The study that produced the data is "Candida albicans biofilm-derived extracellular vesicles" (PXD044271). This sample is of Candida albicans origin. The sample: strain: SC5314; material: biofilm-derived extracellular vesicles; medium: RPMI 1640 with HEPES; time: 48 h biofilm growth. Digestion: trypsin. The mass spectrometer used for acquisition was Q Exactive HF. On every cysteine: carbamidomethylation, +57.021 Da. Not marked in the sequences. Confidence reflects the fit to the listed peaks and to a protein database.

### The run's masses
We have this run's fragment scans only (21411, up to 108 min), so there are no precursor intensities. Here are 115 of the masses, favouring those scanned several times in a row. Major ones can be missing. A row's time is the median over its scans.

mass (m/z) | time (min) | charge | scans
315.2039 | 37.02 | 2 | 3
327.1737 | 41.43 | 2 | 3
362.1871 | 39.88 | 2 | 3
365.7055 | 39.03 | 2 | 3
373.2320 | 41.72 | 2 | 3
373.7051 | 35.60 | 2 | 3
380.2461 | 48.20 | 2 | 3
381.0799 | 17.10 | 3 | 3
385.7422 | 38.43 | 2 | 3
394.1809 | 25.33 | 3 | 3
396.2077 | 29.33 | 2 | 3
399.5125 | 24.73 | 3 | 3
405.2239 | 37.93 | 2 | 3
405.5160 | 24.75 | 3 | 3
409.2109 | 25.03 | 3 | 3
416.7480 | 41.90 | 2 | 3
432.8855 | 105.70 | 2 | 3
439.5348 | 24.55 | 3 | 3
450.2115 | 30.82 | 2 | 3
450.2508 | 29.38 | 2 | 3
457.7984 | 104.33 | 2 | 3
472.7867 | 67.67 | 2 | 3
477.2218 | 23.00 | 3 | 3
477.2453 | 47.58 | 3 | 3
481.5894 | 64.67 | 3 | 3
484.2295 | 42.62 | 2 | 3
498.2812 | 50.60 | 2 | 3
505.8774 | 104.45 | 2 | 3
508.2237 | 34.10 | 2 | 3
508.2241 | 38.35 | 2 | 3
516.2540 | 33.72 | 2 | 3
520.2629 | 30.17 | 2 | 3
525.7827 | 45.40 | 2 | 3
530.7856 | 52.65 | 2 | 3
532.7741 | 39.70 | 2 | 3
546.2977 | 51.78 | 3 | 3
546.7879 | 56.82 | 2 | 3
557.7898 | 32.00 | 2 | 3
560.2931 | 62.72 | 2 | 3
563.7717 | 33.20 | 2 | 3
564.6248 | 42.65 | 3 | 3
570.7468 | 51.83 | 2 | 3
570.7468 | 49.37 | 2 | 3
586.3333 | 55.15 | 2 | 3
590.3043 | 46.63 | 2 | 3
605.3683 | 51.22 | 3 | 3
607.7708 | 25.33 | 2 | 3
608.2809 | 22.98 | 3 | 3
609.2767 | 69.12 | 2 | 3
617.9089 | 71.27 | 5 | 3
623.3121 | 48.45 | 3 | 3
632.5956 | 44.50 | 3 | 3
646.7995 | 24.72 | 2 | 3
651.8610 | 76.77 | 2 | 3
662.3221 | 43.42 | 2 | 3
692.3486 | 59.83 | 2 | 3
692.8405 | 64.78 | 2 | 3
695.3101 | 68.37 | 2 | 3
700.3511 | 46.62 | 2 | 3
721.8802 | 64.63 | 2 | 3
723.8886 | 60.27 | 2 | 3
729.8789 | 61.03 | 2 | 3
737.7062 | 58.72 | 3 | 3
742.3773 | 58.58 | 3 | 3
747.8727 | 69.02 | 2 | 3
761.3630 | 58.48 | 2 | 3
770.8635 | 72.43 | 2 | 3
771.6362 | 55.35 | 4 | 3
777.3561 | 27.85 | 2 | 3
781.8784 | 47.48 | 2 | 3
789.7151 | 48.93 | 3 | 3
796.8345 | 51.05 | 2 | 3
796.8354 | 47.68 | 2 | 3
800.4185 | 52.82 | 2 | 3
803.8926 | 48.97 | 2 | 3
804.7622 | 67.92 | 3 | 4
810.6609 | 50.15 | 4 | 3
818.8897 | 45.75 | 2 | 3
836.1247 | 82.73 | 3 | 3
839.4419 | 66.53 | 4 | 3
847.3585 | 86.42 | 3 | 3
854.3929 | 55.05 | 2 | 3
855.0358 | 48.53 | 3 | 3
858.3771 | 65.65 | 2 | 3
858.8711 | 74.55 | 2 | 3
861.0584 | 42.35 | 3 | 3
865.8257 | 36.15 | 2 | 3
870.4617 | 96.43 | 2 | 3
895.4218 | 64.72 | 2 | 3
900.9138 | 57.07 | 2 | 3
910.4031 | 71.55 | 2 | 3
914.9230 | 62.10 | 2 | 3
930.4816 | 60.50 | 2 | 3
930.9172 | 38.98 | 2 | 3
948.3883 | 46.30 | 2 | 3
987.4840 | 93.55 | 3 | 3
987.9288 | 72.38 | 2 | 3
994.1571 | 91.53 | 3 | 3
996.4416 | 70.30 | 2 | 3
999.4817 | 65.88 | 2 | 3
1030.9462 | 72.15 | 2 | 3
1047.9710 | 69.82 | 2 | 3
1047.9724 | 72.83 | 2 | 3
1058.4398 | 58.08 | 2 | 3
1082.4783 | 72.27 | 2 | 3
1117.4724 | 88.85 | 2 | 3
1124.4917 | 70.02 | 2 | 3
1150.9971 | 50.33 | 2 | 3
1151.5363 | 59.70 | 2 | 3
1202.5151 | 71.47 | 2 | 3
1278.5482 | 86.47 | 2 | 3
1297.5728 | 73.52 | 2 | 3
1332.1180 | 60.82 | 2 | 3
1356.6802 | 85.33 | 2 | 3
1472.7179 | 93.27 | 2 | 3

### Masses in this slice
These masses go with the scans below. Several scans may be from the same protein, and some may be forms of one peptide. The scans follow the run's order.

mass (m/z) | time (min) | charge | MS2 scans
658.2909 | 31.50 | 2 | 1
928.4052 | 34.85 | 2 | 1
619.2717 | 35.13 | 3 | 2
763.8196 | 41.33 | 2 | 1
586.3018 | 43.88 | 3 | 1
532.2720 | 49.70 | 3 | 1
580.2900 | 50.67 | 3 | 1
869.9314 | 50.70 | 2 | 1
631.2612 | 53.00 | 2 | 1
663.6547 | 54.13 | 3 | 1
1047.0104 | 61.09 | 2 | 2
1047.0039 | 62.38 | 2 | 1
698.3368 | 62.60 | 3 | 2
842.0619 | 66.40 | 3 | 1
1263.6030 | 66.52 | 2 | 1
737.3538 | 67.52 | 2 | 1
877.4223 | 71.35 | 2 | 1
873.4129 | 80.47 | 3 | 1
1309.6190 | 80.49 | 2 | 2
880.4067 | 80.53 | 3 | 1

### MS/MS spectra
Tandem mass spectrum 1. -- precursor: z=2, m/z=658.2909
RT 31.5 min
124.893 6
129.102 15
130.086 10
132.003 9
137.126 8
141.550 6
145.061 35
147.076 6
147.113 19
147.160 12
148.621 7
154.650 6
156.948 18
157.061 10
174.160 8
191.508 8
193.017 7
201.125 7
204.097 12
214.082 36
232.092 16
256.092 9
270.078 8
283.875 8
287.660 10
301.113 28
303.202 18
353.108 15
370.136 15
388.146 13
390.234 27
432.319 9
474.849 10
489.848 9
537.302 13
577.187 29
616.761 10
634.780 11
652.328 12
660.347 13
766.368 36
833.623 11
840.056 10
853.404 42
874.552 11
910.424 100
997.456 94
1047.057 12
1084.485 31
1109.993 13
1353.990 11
Peak identities: y1-H2O 129.10, y1-NH3 130.09, b2 145.06, y1 147.11, a3 204.10, b3-H2O 214.08, b3 232.09, b4-H2O 301.11, y3 303.20, b5-H2O 388.15, y4 390.23, y5 537.30, y6 652.33, y7 766.37, y8 853.40, y9 910.42, y10 997.46, y11 1084.49
Top candidate: SGSSSGSNDFSGVK (very strong, 99%)

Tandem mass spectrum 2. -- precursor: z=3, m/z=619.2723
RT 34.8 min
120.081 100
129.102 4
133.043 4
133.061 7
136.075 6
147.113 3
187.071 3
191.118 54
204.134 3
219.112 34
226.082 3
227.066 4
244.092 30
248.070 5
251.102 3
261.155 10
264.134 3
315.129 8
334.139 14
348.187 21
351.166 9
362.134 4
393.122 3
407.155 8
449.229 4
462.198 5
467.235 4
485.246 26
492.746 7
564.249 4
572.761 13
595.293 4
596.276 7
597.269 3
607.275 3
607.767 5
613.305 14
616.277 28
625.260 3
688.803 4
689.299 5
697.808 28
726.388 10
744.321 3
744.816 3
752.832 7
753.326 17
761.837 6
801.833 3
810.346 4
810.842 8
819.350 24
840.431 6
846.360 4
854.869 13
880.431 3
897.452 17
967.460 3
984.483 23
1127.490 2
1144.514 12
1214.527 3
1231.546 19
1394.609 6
Peak identities: Imm-F 120.08, y1-H2O 129.10, Imm-C(cam) 133.04, Imm-Y 136.08, y1 147.11, int. AD 187.07, a2 191.12, y2 204.13, b2 219.11, int. DQ 244.09, int. SC 248.07, int. YS 251.10, y3 261.16, int. ADQ 315.13, b3 334.14, y4 348.19, int. DQY 407.16, y9^2 449.23, b4 462.20, y5-H2O 467.24, y5 485.25, y10^2 492.75, y11-NH3^2 564.25, y11^2 572.76, y6-H2O 595.29, y6-NH3 596.28, a5 597.27, y12-H2O^2 607.28, y12-NH3^2 607.77, y6 613.31, y12^2 616.28, b5 625.26, y13-H2O^2 688.80, y13-NH3^2 689.30, y13^2 697.81, y7 726.39, y14-H2O^2 752.83, y14-NH3^2 753.33, y14^2 761.84, y15-H2O^2 810.35, y15-NH3^2 810.84, y15^2 819.35, y8 840.43, y16^2 854.87, y9-NH3 880.43, y9 897.45, y10-NH3 967.46, y10 984.48, y11-NH3 1127.49, y11 1144.51, y12-NH3 1214.53, y12 1231.55, y13 1394.61
Top candidate: FADQYSCSGNLQHSGGK (very strong, 99%)

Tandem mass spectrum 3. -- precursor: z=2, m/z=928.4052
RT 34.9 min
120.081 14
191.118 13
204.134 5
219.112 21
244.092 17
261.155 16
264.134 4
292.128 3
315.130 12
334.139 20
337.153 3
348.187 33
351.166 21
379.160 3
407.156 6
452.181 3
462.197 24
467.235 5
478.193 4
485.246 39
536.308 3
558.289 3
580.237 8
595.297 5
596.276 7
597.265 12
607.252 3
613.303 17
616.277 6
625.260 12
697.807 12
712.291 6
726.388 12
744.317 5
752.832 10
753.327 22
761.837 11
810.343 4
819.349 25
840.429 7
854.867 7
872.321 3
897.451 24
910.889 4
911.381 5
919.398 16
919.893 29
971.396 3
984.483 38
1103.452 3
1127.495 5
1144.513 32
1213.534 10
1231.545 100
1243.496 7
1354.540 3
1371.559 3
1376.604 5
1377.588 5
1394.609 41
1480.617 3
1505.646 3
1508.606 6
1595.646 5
Same neutral mass as scan 2, at another charge and at about the same time. Shared peaks include that scan's y11, y12, y12^2, y13, y13^2, y14^2, y15^2 and y16^2.
Peak identities: Imm-F 120.08, a2 191.12, y2 204.13, b2 219.11, int. DQ 244.09, y3 261.16, int. QY-CO 264.13, int. QY 292.13, int. ADQ 315.13, b3 334.14, y4 348.19, int. QYS 379.16, int. DQY 407.16, b4 462.20, y5-H2O 467.24, int. ADQY 478.19, y5 485.25, y6-H2O 595.30, y6-NH3 596.28, a5 597.27, b5-H2O 607.25, y6 613.30, y12^2 616.28, b5 625.26, y13^2 697.81, b6 712.29, y7 726.39, y14-H2O^2 752.83, y14-NH3^2 753.33, y14^2 761.84, y15-H2O^2 810.34, y15^2 819.35, y8 840.43, y16^2 854.87, b7 872.32, y9 897.45, parent-H2O^2 919.40, parent-NH3^2 919.89, y10 984.48, y11-NH3 1127.50, y11 1144.51, y12-H2O 1213.53, y12 1231.55, b11 1243.50, b12-NH3 1354.54, b12 1371.56, y13-H2O 1376.60, y13-NH3 1377.59, y13 1394.61, a13 1480.62, y14-NH3 1505.65, b13 1508.61, b14 1595.65
Top candidate: FADQYSCSGNLQHSGGK (very strong, 99%)

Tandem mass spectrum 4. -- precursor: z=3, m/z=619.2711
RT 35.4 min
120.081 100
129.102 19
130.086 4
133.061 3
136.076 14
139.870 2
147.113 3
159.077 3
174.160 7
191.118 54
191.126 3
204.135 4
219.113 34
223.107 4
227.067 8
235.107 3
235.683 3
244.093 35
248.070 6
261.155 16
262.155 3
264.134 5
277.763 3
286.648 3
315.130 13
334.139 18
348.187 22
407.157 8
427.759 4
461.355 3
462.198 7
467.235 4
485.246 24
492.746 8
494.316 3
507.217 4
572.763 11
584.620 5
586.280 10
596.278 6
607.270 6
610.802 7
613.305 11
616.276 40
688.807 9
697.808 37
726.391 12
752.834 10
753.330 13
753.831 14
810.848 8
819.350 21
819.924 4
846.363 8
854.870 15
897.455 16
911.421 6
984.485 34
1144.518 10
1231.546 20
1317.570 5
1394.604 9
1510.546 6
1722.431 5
Same precursor as scan 2. The peaks in common include that scan's y11, y11^2, y12, y12^2, y13, y13^2, y15^2 and y16^2.
Peak identities: Imm-F 120.08, y1-H2O 129.10, y1-NH3 130.09, Imm-Y 136.08, y1 147.11, a2 191.12, y2 204.14, b2 219.11, int. DQ 244.09, int. SC 248.07, y3 261.16, int. ADQ 315.13, b3 334.14, y4 348.19, int. DQY 407.16, b4 462.20, y5-H2O 467.24, y5 485.25, y10^2 492.75, y11^2 572.76, y6-NH3 596.28, y12-H2O^2 607.27, y6 613.31, y12^2 616.28, y13-H2O^2 688.81, y13^2 697.81, y7 726.39, y14-H2O^2 752.83, y14-NH3^2 753.33, y14-NH3^2 isotope 753.83, y15^2 819.35, y16^2 854.87, y9 897.46, y10 984.49, y11 1144.52, y12 1231.55, y13 1394.60
Top candidate: FADQYSCSGNLQHSGGK (very strong, 99%)

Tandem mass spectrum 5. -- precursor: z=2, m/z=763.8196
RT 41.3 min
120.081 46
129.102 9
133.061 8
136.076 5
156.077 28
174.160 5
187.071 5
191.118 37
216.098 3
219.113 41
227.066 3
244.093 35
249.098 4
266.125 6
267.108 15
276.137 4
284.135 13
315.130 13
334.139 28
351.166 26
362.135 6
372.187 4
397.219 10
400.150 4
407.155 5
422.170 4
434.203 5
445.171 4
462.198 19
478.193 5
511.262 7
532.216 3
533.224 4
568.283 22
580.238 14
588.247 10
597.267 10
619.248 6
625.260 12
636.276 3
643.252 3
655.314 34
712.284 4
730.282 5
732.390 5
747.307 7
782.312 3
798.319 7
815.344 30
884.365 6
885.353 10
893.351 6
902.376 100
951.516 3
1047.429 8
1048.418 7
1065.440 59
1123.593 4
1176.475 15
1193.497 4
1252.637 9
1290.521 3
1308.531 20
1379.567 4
Relative to scan 4, the neutral mass is about 329.17 Da lighter. Recurring here: scan 4's b2, b3 and b4. Moved by the same mass: scan 4's y5 to 156.08 (y1 here), y6 to 284.14 (y2 here), y7 to 397.22 (y3 here), y9 to 568.28 (y5 here), y10 to 655.31 (y6 here).
Peak identities: Imm-F 120.08, Imm-Y 136.08, y1 156.08, int. AD 187.07, a2 191.12, int. DQ-CO 216.10, b2 219.11, int. DQ 244.09, y2-H2O 266.13, y2-NH3 267.11, y2 284.14, int. ADQ 315.13, b3 334.14, int. SGNL 372.19, y3 397.22, int. DQY 407.16, a4 434.20, b4-NH3 445.17, b4 462.20, int. ADQY 478.19, y4 511.26, y9^2 533.22, y5 568.28, y10-H2O^2 588.25, a5 597.27, b5 625.26, y6 655.31, y7-NH3 798.32, y7 815.34, y8-H2O 884.37, y8-NH3 885.35, y8 902.38, y9-H2O 1047.43, y9-NH3 1048.42, y9 1065.44, y10-NH3 1176.48, y10 1193.50, y11-H2O 1290.52, y11 1308.53, y12 1379.57
Top candidate: FADQYSCSGNLQH (very strong, 99%)

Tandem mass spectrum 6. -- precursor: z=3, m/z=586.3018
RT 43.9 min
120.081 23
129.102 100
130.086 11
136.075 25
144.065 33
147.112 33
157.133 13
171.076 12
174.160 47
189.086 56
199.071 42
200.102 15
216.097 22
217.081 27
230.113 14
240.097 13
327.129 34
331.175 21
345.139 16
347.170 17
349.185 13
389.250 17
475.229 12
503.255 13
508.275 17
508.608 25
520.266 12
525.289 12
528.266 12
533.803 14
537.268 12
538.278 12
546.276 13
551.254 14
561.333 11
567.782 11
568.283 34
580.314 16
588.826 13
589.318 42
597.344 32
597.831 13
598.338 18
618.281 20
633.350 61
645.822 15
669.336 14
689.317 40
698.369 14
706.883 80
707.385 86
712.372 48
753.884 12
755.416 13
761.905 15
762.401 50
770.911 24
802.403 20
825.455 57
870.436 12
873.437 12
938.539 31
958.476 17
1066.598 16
Peak identities: Imm-F 120.08, y1-H2O 129.10, y1-NH3 130.09, y1 147.11, a2 189.09, b2-H2O 199.07, int. AQ 200.10, b2 217.08, int. TQ 230.11, b3-H2O 327.13, b3 345.14, int. QFA 347.17, y3 389.25, int. QFAQ 475.23, y9-NH3^2 525.29, y9^2 533.80, y5-NH3 580.31, y10-H2O^2 588.83, y10-NH3^2 589.32, y5 597.34, y10^2 597.83, y10^2 isotope 598.34, y11^2 633.35, y12-NH3^2 698.37, y12^2 706.88, y12^2 isotope 707.39, y6 712.37, y13-H2O^2 761.91, y13-NH3^2 762.40, y13^2 770.91, y7 825.46, y8 938.54, y9 1066.60
Top candidate: DTQFAQQILDAHNKK (very strong, 99%)

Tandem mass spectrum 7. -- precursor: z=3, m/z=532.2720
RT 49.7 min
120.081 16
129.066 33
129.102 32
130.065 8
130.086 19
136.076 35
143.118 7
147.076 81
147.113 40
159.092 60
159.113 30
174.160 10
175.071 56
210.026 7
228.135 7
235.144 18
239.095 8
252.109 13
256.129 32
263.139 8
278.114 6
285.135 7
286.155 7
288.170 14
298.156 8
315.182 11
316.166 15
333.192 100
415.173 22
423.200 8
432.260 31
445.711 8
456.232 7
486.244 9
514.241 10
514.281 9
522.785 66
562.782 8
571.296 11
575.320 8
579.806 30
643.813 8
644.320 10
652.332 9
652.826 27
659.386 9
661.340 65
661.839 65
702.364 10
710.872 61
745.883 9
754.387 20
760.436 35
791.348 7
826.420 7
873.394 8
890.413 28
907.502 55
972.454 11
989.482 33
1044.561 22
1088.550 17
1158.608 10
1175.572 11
Peak identities: Imm-F 120.08, y1-H2O 129.10, y1-NH3 130.09, Imm-Y 136.08, a2 147.08, y1 147.11, Imm-W 159.09, b2 175.07, int. QV 228.14, int. VY-CO 235.14, int. NH 252.11, b3-H2O 256.13, int. VY 263.14, int. YN 278.11, int. HF 285.14, int. VW 286.16, y2-H2O 315.18, y2-NH3 316.17, y2 333.19, int. YNH 415.17, y3 432.26, int. VYNH 514.24, y8^2 522.79, y9-NH3^2 571.30, y9^2 579.81, y10-H2O^2 652.33, y10-NH3^2 652.83, y5 659.39, y10^2 661.34, y10^2 isotope 661.84, y11-NH3^2 702.36, y11^2 710.87, y12^2 754.39, y6 760.44, y7 907.50, y8 1044.56, y9 1158.61
Top candidate: SSVYNHFTQVVWK (very strong, 99%)

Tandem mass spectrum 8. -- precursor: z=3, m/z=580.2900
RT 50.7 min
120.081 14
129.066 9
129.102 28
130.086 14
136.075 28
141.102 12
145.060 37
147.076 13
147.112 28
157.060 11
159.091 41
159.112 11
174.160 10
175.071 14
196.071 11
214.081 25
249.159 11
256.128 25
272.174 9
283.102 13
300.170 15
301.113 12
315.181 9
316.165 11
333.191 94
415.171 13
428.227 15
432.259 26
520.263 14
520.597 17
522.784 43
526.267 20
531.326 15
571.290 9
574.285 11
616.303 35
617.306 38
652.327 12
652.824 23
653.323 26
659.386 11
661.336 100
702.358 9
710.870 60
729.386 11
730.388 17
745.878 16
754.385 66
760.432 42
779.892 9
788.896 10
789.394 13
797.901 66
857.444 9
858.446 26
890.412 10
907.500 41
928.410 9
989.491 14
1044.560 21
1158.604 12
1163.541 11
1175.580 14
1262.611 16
Relative to scan 7, the neutral mass is about 144.05 Da heavier. The peaks in common include that scan's y6, y7, y8, y8^2, y9, y10^2, y11^2 and y12^2.
Peak identities: Imm-F 120.08, y1-H2O 129.10, y1-NH3 130.09, Imm-Y 136.08, b2 145.06, int. SS-CO 147.08, y1 147.11, int. SS-H2O 157.06, Imm-W 159.09, int. SS 175.07, b3-H2O 214.08, b4-H2O 301.11, y2-H2O 315.18, y2-NH3 316.17, y2 333.19, int. YNH 415.17, y3 432.26, y8^2 522.78, y4 531.33, y9-NH3^2 571.29, parent-H2O^3 574.29, y10-H2O^2 652.33, y10-NH3^2 652.82, y10-NH3^2 isotope 653.32, y5 659.39, y10^2 661.34, y11-NH3^2 702.36, y11^2 710.87, y12-NH3^2 745.88, y12^2 754.39, y6 760.43, y13-H2O^2 788.90, y13-NH3^2 789.39, y13^2 797.90, y7 907.50, y8 1044.56, y9 1158.60
Top candidate: GSSSVYNHFTQVVWK (very strong, 99%)

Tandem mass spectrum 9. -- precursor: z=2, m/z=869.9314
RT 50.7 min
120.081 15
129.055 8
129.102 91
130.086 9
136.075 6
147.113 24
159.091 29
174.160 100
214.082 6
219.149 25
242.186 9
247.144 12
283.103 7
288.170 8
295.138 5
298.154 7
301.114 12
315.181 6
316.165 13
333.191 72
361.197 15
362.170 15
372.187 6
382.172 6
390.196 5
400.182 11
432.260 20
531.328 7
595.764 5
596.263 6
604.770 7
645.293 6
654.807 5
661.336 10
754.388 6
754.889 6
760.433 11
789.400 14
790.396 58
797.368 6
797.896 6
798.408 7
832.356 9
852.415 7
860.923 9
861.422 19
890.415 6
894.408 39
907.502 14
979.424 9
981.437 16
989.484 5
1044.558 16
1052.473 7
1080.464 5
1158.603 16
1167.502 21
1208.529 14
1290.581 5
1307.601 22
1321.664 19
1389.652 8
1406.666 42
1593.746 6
The same neutral mass as scan 8, in a different charge state and at about the same time. Recurring here: scan 8's y4, y6, y7, y8, y9, y10^2, y12^2 and y13^2.
Peak identities: Imm-F 120.08, y1-H2O 129.10, y1-NH3 130.09, Imm-Y 136.08, y1 147.11, Imm-W 159.09, b3-H2O 214.08, b4-H2O 301.11, y2-H2O 315.18, y2-NH3 316.17, y2 333.19, b5-H2O 400.18, y3 432.26, y4 531.33, b11-H2O^2 595.76, b11-H2O^2 isotope 596.26, b11^2 604.77, b12-H2O^2 645.29, y10^2 661.34, y12^2 754.39, y12^2 isotope 754.89, y6 760.43, y13^2 797.90, b8 832.36, parent-H2O^2 860.92, parent-NH3^2 861.42, y7 907.50, b9 979.42, y8 1044.56, a10 1052.47, b10 1080.46, y9 1158.60, b11 1208.53, b12-NH3 1290.58, b12 1307.60, y10 1321.66, b13-NH3 1389.65, b13 1406.67
Top candidate: GSSSVYNHFTQVVWK (very strong, 99%)

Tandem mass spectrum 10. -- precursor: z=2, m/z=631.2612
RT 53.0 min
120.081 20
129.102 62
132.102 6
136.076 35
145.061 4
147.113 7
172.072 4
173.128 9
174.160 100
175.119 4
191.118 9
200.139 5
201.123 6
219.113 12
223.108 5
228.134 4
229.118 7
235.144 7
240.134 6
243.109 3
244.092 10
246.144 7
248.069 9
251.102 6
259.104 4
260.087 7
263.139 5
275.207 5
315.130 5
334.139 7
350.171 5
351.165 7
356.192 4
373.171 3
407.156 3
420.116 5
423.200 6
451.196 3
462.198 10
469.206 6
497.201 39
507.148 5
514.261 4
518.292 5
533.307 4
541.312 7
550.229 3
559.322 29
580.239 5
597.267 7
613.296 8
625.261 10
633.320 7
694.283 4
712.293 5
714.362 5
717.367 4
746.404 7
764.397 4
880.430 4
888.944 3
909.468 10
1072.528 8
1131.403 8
Relative to scan 5, this peptide measures about 265.12 Da lighter. The peaks in common include that scan's b2, b3, b4 and b5. Shifted by that mass: that scan's y3 to 132.10 (y1 here), y4 to 246.14 (y2 here), y7 to 550.23 (y5 here).
Peak identities: Imm-F 120.08, y1 132.10, Imm-Y 136.08, a2 191.12, b2 219.11, y2-H2O 228.13, y2-NH3 229.12, y2 246.14, int. SGN 259.10, int. ADQ 315.13, b3 334.14, y4-NH3 373.17, int. DQY 407.16, b4 462.20, y5 550.23, a5 597.27, b5 625.26, b6-H2O 694.28, b6 712.29
Top candidate: FADQYSCSGNL (strong, 95%)

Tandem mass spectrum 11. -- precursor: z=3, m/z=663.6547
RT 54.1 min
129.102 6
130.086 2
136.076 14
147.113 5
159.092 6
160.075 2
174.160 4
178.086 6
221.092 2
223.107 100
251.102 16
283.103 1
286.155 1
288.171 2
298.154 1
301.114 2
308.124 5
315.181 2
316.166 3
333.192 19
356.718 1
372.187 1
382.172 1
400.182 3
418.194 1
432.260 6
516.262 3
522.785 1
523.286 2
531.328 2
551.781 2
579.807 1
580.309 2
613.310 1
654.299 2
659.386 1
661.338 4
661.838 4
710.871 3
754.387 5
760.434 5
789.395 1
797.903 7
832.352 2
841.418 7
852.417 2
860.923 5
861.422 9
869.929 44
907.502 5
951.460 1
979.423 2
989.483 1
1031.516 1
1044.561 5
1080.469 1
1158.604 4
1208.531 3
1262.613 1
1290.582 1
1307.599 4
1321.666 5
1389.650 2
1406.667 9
Relative to scan 9, the neutral mass is about 250.09 Da heavier. Shared peaks include that scan's y6, y7, y8, y9, y10, y10^2, y12^2 and y13^2.
Peak identities: y1-H2O 129.10, y1-NH3 130.09, Imm-Y 136.08, y1 147.11, Imm-W 159.09, int. YG 221.09, a2 223.11, b2 251.10, int. VW 286.16, b3 308.12, y2-H2O 315.18, y2-NH3 316.17, y2 333.19, y3 432.26, y8^2 522.79, y4 531.33, y9^2 579.81, y9^2 isotope 580.31, y5 659.39, y10^2 661.34, y10^2 isotope 661.84, y11^2 710.87, y12^2 754.39, y6 760.43, y13-NH3^2 789.40, y13^2 797.90, y14^2 841.42, y15-H2O^2 860.92, y15-NH3^2 861.42, y15^2 869.93, y7 907.50, y16^2 951.46, y8 1044.56, y9 1158.60, y10 1321.67
Top candidate: SYGSSSVYNHFTQVVWK (very strong, 99%)

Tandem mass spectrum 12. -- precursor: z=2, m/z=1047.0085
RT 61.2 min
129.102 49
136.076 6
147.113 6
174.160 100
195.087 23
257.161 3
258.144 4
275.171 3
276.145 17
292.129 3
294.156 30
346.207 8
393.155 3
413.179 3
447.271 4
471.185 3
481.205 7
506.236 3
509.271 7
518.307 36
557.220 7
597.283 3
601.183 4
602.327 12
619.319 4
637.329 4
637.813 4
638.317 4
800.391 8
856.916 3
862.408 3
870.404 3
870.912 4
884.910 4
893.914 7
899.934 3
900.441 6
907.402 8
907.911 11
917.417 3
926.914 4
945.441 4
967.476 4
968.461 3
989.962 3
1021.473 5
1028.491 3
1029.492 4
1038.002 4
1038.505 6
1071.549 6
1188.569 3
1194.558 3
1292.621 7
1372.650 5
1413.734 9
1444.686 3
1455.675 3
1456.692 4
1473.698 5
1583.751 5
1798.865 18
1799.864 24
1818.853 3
Peak identities: y1-H2O 129.10, Imm-Y 136.08, y1 147.11, b2 195.09, y2-H2O 257.16, y2-NH3 258.14, y2 275.17, b3-H2O 276.15, b3 294.16, y3 346.21, b5 506.24, y4 509.27, b11^2 597.28, b6 619.32, b12-H2O^2 637.81, y5 638.32, y7 900.44, b9 1021.47, parent-H2O^2 1038.00, parent-H2O^2 isotope 1038.51, b12 1292.62
Top candidate: HGVPDLTWDATVYEYAQK (strong, 90%)

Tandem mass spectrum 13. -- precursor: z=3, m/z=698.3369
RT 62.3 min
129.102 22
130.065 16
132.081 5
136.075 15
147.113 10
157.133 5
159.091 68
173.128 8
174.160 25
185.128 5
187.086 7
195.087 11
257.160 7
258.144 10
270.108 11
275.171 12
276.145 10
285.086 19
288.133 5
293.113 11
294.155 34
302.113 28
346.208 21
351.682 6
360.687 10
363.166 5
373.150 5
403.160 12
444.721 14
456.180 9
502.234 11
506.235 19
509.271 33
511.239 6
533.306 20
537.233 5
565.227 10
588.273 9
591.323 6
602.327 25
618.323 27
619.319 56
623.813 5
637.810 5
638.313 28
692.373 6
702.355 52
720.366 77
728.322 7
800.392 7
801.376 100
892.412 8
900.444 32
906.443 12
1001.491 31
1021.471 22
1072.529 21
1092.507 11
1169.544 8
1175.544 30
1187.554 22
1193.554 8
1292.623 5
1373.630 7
The same neutral mass as scan 12, in a different charge state. The peaks in common include that scan's b9, b12, y1, y2, y3, y4, y5 and y7.
Peak identities: y1-H2O 129.10, Imm-Y 136.08, y1 147.11, Imm-W 159.09, b2 195.09, y2-H2O 257.16, y2-NH3 258.14, y2 275.17, b3-H2O 276.15, int. TW 288.13, int. YE 293.11, b3 294.16, int. WD 302.11, y3 346.21, b7-H2O^2 351.68, b7^2 360.69, int. YAQ 363.17, int. WDA 373.15, int. TWD 403.16, b8-H2O^2 444.72, b9-H2O^2 502.23, b5 506.24, y4 509.27, b9^2 511.24, b11-H2O^2 588.27, a6 591.32, b6 619.32, b12-H2O^2 637.81, y5 638.31, a7 692.37, b7-H2O 702.36, b7 720.37, int. PDLTWD 728.32, y6 801.38, y7 900.44, b8 906.44, y8 1001.49, b9 1021.47, y9 1072.53, b10 1092.51, y10-H2O 1169.54, b11-H2O 1175.54, y10 1187.55, b11 1193.55, b12 1292.62, y11 1373.63
Top candidate: HGVPDLTWDATVYEYAQK (very strong, 99%)

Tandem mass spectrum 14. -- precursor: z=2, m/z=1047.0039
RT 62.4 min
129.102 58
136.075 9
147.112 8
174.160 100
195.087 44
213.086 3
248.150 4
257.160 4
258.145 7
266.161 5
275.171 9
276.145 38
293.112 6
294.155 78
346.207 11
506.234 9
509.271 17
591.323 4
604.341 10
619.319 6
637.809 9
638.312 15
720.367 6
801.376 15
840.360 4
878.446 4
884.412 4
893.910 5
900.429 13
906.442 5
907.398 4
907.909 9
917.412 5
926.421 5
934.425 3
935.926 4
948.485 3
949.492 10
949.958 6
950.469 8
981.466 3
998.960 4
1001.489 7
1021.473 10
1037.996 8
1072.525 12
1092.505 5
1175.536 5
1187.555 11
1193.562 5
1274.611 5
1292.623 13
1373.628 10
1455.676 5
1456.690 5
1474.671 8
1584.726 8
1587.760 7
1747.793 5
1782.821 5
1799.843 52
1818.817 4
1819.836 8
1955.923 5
Same neutral mass as scan 13, at another charge and at about the same time. The peaks in common include that scan's y3, y4, y5, y6, y8, y9, y10 and y11.
Peak identities: y1-H2O 129.10, Imm-Y 136.08, y1 147.11, b2 195.09, int. PD 213.09, y2-H2O 257.16, y2-NH3 258.15, a3 266.16, y2 275.17, b3-H2O 276.15, int. YE 293.11, b3 294.16, y3 346.21, b5 506.23, y4 509.27, a6 591.32, b6 619.32, b12-H2O^2 637.81, y5 638.31, b7 720.37, y6 801.38, a8 878.45, b8 906.44, y16^2 949.96, y8 1001.49, b9 1021.47, parent-H2O^2 1038.00, y9 1072.53, b10 1092.51, b11-H2O 1175.54, y10 1187.56, b11 1193.56, b12-H2O 1274.61, b12 1292.62, y11 1373.63, b13 1455.68, b13 isotope 1456.69, y12 1474.67, b14 1584.73, y13 1587.76, b15 1747.79, y15-NH3 1782.82, y15 1799.84, b16 1818.82, y17 1955.92
Top candidate: HGVPDLTWDATVYEYAQK (very strong, 99%)

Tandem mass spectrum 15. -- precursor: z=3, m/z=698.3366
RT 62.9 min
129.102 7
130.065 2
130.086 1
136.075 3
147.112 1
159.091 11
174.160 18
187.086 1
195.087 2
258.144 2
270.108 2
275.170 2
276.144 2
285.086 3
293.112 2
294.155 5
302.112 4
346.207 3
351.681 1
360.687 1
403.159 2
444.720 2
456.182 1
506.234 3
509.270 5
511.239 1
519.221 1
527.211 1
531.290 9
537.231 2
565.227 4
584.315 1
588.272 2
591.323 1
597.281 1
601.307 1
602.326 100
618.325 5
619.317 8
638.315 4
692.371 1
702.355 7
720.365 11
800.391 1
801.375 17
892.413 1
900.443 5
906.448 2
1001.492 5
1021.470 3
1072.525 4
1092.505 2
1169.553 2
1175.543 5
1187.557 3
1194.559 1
Same precursor as scan 13. Recurring here: scan 13's y3, y4, y5, y6, y7, y8, y9 and y10.
Peak identities: y1-H2O 129.10, y1-NH3 130.09, Imm-Y 136.08, y1 147.11, Imm-W 159.09, b2 195.09, y2-NH3 258.14, y2 275.17, b3-H2O 276.14, int. YE 293.11, b3 294.16, int. WD 302.11, y3 346.21, b7-H2O^2 351.68, b7^2 360.69, int. TWD 403.16, b8-H2O^2 444.72, b5 506.23, y4 509.27, b9^2 511.24, int. YEYA 527.21, b11-H2O^2 588.27, a6 591.32, b11^2 597.28, b6-H2O 601.31, b6 619.32, y5 638.32, a7 692.37, b7-H2O 702.36, b7 720.37, y6 801.38, y7 900.44, b8 906.45, y8 1001.49, b9 1021.47, y9 1072.53, b10 1092.51, y10-H2O 1169.55, b11-H2O 1175.54, y10 1187.56
Top candidate: HGVPDLTWDATVYEYAQK (very strong, 99%)

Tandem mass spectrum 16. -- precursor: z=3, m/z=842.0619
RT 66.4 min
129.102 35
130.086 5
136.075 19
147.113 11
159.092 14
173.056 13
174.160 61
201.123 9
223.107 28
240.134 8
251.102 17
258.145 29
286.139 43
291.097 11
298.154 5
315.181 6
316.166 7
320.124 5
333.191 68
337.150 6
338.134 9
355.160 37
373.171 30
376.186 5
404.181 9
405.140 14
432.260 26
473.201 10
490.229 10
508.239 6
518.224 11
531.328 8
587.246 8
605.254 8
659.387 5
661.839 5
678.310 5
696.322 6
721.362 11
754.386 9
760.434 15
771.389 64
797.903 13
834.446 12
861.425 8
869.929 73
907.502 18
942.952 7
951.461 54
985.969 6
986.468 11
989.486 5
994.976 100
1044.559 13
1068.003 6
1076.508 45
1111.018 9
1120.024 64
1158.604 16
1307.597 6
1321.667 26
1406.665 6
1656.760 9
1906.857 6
Relative to scan 11, the neutral mass is about 535.22 Da heavier. The peaks in common include that scan's y7, y8, y9, y10, y12^2, y13^2, y15^2 and y16^2.
Peak identities: y1-H2O 129.10, y1-NH3 130.09, Imm-Y 136.08, y1 147.11, Imm-W 159.09, b2 173.06, int. LS 201.12, int. SY-CO 223.11, int. SY 251.10, a3 258.15, b3 286.14, y2-H2O 315.18, y2-NH3 316.17, int. SYS-H2O 320.12, y2 333.19, int. SYS 338.13, b4-H2O 355.16, b4 373.17, y3 432.26, b5-H2O 518.22, y4 531.33, b6-H2O 605.25, y5 659.39, y12^2 754.39, y6 760.43, y13^2 797.90, y15^2 869.93, y7 907.50, y16-NH3^2 942.95, y16^2 951.46, y17-H2O^2 985.97, y17-NH3^2 986.47, y17^2 994.98, y8 1044.56, y18-NH3^2 1068.00, y18^2 1076.51, y19-H2O^2 1111.02, y19^2 1120.02, y9 1158.60, y10 1321.67
Top candidate: DGLSYSYGSSSVYNHFTQVVWK (very strong, 99%)

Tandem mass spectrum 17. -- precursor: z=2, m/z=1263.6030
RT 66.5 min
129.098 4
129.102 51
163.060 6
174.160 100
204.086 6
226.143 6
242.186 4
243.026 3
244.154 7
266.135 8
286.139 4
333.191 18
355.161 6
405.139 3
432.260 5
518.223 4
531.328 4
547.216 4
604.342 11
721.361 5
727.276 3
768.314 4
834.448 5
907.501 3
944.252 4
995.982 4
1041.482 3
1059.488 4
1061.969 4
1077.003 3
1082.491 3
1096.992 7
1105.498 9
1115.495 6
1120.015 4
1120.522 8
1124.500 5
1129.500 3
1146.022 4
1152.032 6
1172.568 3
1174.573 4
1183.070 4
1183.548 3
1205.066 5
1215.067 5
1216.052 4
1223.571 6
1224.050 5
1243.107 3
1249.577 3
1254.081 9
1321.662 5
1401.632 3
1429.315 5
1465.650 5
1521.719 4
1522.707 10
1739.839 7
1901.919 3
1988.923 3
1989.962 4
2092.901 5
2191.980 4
Peak identities: y1-H2O 129.10, b3 286.14, y2 333.19, b4-H2O 355.16, y3 432.26, b5-H2O 518.22, y4 531.33, b7-H2O 768.31, y7 907.50, y19^2 1120.02, y19^2 isotope 1120.52, y21^2 1205.07, parent-NH3^2 1254.08, y10 1321.66, y16 1901.92, y17 1988.92, b19 2092.90, b20 2191.98
Top candidate: DGLSYSYGSSSVYNHFTQVVWK with an M+2 precursor (strong, 90%)

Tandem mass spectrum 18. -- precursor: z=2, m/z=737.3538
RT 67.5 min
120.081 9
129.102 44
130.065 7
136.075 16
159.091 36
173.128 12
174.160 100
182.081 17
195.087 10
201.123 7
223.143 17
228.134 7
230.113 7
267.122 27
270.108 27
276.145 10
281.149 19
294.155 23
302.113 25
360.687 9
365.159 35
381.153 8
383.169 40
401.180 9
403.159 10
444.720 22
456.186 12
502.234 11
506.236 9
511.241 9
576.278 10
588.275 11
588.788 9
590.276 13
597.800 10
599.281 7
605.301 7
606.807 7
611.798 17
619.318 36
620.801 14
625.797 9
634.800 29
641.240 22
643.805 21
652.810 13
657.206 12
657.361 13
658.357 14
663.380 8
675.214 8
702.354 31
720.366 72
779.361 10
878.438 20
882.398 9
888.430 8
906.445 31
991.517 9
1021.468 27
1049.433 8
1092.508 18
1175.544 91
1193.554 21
Against scan 15, this peptide measures about 619.29 Da lighter. The peaks in common include that scan's b5, b6, b7, b7^2, b8, b9, b9^2 and b10. Shifted by that mass: scan 15's y6 to 182.08 (y1 here), y7 to 281.15 (y2 here).
Peak identities: Imm-Y 136.08, Imm-W 159.09, int. TV-CO 173.13, y1 182.08, b2 195.09, int. TV 201.12, b3-H2O 276.15, y2 281.15, b3 294.16, int. WD 302.11, b7^2 360.69, int. TWD 403.16, b8-H2O^2 444.72, b9-H2O^2 502.23, b5 506.24, b9^2 511.24, b11-H2O^2 588.28, b6 619.32, b7-H2O 702.35, b7 720.37, b8-H2O 888.43, b8 906.45, b9 1021.47, b10 1092.51, b11-H2O 1175.54, b11 1193.55
Top candidate: HGVPDLTWDATVY (very strong, 99%)

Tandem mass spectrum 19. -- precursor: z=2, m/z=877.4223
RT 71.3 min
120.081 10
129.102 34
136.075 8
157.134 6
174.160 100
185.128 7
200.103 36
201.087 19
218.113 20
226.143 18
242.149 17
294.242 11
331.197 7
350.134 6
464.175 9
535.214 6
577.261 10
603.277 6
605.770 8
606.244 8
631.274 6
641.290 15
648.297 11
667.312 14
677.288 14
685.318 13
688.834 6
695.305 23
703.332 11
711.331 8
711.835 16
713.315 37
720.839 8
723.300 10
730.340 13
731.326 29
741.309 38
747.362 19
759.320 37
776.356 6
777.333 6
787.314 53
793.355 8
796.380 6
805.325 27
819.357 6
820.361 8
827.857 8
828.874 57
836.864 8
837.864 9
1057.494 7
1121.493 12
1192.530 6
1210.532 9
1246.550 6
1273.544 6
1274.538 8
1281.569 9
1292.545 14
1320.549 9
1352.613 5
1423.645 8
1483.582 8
Peak identities: Imm-Y 136.08, y2-H2O 200.10, y2-NH3 201.09, y2 218.11, y3 331.20, b3 350.13, b4 464.18, b5 577.26, b6-NH3 631.27, b6 648.30, b7-NH3 730.34, b7 747.36, b12-H2O 1192.53, b12 1210.53, b13 1281.57, b14 1352.61, b15 1423.65
Top candidate: YGENLAVGYADGAAALQA (very strong, 99%)

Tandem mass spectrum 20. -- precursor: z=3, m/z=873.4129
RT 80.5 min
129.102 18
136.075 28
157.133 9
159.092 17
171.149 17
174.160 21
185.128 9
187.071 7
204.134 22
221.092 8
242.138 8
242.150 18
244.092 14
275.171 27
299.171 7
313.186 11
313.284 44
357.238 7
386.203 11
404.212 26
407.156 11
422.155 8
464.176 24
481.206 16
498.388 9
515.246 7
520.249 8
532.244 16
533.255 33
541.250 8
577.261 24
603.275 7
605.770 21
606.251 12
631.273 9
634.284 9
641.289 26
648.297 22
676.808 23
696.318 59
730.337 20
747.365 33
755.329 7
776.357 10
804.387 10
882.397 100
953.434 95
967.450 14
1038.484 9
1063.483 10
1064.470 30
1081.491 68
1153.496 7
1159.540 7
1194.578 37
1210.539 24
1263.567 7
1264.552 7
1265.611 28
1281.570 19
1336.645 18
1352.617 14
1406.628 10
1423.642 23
Peak identities: y1-H2O 129.10, Imm-Y 136.08, int. LA-CO 157.13, Imm-W 159.09, int. LA 185.13, int. GE 187.07, y2 204.13, b2 221.09, int. LQ 242.15, int. EN 244.09, y3 275.17, int. NLA 299.17, int. ALQ 313.19, y4-H2O 386.20, y4 404.21, int. GYAD 407.16, int. YEE 422.16, b4 464.18, y5-H2O 515.25, y9-H2O^2 532.24, y5 533.26, y9^2 541.25, b5 577.26, b6-NH3 631.27, b6 648.30, y6 696.32, b7-NH3 730.34, b7 747.37, b8 804.39, y7 882.40, y8 953.43, b9 967.45, b10 1038.48, y9-H2O 1063.48, y9-NH3 1064.47, y9 1081.49, y10 1194.58, b12 1210.54, b13-H2O 1263.57, b13-NH3 1264.55, y11 1265.61, b13 1281.57, y12 1336.65, b14 1352.62, b15-NH3 1406.63, b15 1423.64
Top candidate: YGENLAVGYADGAAALQAWYEEAGK with an M+1 precursor (very strong, 99%)

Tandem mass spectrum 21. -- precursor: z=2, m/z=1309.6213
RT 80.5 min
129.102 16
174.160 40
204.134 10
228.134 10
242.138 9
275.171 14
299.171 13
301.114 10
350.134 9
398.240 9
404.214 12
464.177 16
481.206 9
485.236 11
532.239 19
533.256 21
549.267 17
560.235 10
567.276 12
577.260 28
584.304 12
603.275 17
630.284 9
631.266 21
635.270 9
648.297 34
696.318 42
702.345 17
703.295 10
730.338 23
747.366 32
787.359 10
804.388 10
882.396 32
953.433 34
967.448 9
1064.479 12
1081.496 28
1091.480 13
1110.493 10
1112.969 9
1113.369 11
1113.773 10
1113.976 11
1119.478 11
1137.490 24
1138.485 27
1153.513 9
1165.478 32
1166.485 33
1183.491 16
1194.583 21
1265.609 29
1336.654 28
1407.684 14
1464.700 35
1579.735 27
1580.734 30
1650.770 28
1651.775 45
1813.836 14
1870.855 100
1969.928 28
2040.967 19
Peak identities: y1-H2O 129.10, y2 204.13, int. NL 228.13, y3 275.17, int. NLA 299.17, int. GEN 301.11, b3 350.13, int. NLAV 398.24, y4 404.21, b4 464.18, y5 533.26, a5 549.27, b5-NH3 560.24, b5 577.26, b6-H2O 630.28, b6-NH3 631.27, b6 648.30, y6 696.32, b7-NH3 730.34, b7 747.37, b8-NH3 787.36, b8 804.39, y7 882.40, y8 953.43, b9 967.45, y9 1081.50, b11 1153.51, y10 1194.58, y11 1265.61, y12 1336.65, y13 1407.68, y14 1464.70, y15 1579.74, y15 isotope 1580.73, y16 1650.77, y16 isotope 1651.78, y17 1813.84, y18 1870.86, y19 1969.93, y20 2040.97
Top candidate: YGENLAVGYADGAAALQAWYEEAGK with an M+1 precursor (very strong, 99%)

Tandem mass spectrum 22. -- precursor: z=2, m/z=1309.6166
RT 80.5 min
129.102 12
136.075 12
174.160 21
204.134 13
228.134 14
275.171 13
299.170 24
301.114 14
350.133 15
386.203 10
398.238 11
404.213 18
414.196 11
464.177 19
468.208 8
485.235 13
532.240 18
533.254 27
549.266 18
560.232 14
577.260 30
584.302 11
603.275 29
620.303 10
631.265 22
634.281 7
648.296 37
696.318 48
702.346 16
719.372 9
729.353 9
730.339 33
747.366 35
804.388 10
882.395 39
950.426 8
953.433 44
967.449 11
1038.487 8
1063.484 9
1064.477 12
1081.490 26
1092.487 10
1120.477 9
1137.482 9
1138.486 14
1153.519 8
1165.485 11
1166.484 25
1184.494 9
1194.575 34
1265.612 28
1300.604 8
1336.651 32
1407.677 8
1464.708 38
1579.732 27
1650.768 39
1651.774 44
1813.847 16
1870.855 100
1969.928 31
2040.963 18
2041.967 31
Peak identities: y1-H2O 129.10, Imm-Y 136.08, y2 204.13, int. NL 228.13, y3 275.17, int. NLA 299.17, int. GEN 301.11, b3 350.13, y4-H2O 386.20, int. NLAV 398.24, y4 404.21, int. GENL 414.20, b4 464.18, y5 533.25, a5 549.27, b5-NH3 560.23, b5 577.26, a6 620.30, b6-NH3 631.27, b6 648.30, y6 696.32, a7 719.37, b7-H2O 729.35, b7-NH3 730.34, b7 747.37, b8 804.39, y7 882.40, b9-NH3 950.43, y8 953.43, b9 967.45, b10 1038.49, y9-H2O 1063.48, y9 1081.49, b11 1153.52, y10 1194.58, y11 1265.61, parent-NH3^2 1300.60, y12 1336.65, y13 1407.68, y14 1464.71, y15 1579.73, y16 1650.77, y16 isotope 1651.77, y17 1813.85, y18 1870.86, y19 1969.93, y20 2040.96, y20 isotope 2041.97
Top candidate: YGENLAVGYADGAAALQAWYEEAGK with an M+1 precursor (very strong, 99%)

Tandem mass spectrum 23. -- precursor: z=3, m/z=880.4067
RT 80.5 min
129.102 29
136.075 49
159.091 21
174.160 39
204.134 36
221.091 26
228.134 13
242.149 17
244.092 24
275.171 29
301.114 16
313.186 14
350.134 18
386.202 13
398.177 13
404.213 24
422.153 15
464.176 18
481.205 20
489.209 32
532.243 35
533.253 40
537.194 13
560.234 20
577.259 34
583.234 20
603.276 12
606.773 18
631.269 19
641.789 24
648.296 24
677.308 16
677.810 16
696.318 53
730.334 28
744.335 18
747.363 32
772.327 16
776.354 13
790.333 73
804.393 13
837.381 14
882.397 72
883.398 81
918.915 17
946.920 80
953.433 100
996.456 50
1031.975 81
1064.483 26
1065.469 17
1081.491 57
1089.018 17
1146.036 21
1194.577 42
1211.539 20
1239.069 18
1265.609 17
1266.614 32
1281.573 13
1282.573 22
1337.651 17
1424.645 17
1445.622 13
Relative to scan 19, the neutral mass is about 885.37 Da heavier. Shared peaks include that scan's b3, b4, b5, b6 and b7.
Peak identities: y1-H2O 129.10, Imm-Y 136.08, Imm-W 159.09, y2 204.13, b2 221.09, int. NL 228.13, int. LQ 242.15, int. EN 244.09, y3 275.17, int. GEN 301.11, int. ALQ 313.19, b3 350.13, y4-H2O 386.20, y4 404.21, int. YEE 422.15, b4 464.18, y9-H2O^2 532.24, y5 533.25, b5-NH3 560.23, b5 577.26, b6-NH3 631.27, b6 648.30, y6 696.32, b7-NH3 730.33, b7 747.36, b8 804.39, y7 882.40, y7 isotope 883.40, y18^2 946.92, y8 953.43, y19^2 996.46, y20^2 1031.98, y9 1081.49, y10 1194.58, y11 1265.61, b15 1445.62
Top candidate: YGENLAVGYADGAAALQAWYEEAGK with a sodium ion in place of a proton (+21.982 Da) (unlocalised) (strong, 90%)

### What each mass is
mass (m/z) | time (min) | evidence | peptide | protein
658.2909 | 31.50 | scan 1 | SGSSSGSNDFSGVK | RBT4
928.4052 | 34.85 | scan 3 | FADQYSCSGNLQHSGGK | RBT4
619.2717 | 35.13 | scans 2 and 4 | FADQYSCSGNLQHSGGK | RBT4
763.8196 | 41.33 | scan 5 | FADQYSCSGNLQH | RBT4
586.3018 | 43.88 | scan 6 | DTQFAQQILDAHNKK | RBT4
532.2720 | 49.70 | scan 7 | SSVYNHFTQVVWK | RBT4
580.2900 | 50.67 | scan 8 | GSSSVYNHFTQVVWK | RBT4
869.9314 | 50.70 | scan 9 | GSSSVYNHFTQVVWK | RBT4
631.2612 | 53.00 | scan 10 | FADQYSCSGNL | RBT4
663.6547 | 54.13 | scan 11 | SYGSSSVYNHFTQVVWK | RBT4
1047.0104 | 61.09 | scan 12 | HGVPDLTWDATVYEYAQK | RBT4
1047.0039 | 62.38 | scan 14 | HGVPDLTWDATVYEYAQK | RBT4
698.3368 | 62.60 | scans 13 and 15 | HGVPDLTWDATVYEYAQK | RBT4
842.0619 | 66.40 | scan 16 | DGLSYSYGSSSVYNHFTQVVWK | RBT4
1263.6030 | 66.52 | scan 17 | DGLSYSYGSSSVYNHFTQVVWK with an M+2 precursor | RBT4
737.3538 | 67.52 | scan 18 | HGVPDLTWDATVY | RBT4
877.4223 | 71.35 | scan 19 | YGENLAVGYADGAAALQA | RBT4
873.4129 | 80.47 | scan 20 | YGENLAVGYADGAAALQAWYEEAGK with an M+1 precursor | RBT4
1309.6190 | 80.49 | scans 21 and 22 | YGENLAVGYADGAAALQAWYEEAGK with an M+1 precursor | RBT4
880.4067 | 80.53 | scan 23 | YGENLAVGYADGAAALQAWYEEAGK with a sodium ion in place of a proton (+21.982 Da); the site is not settled | RBT4

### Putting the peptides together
- Scans 1, 2, 3, 4, 5, 6, 7, 8, 9, 10, 11, 12, 13, 14, 15, 16, 17, 18, 19, 20, 21, 22 and 23: 13 peptides of Secreted protein RBT4 (RBT4, Q5AB48). These scans cover residues 194-222 and 226-307 of its 358 residues.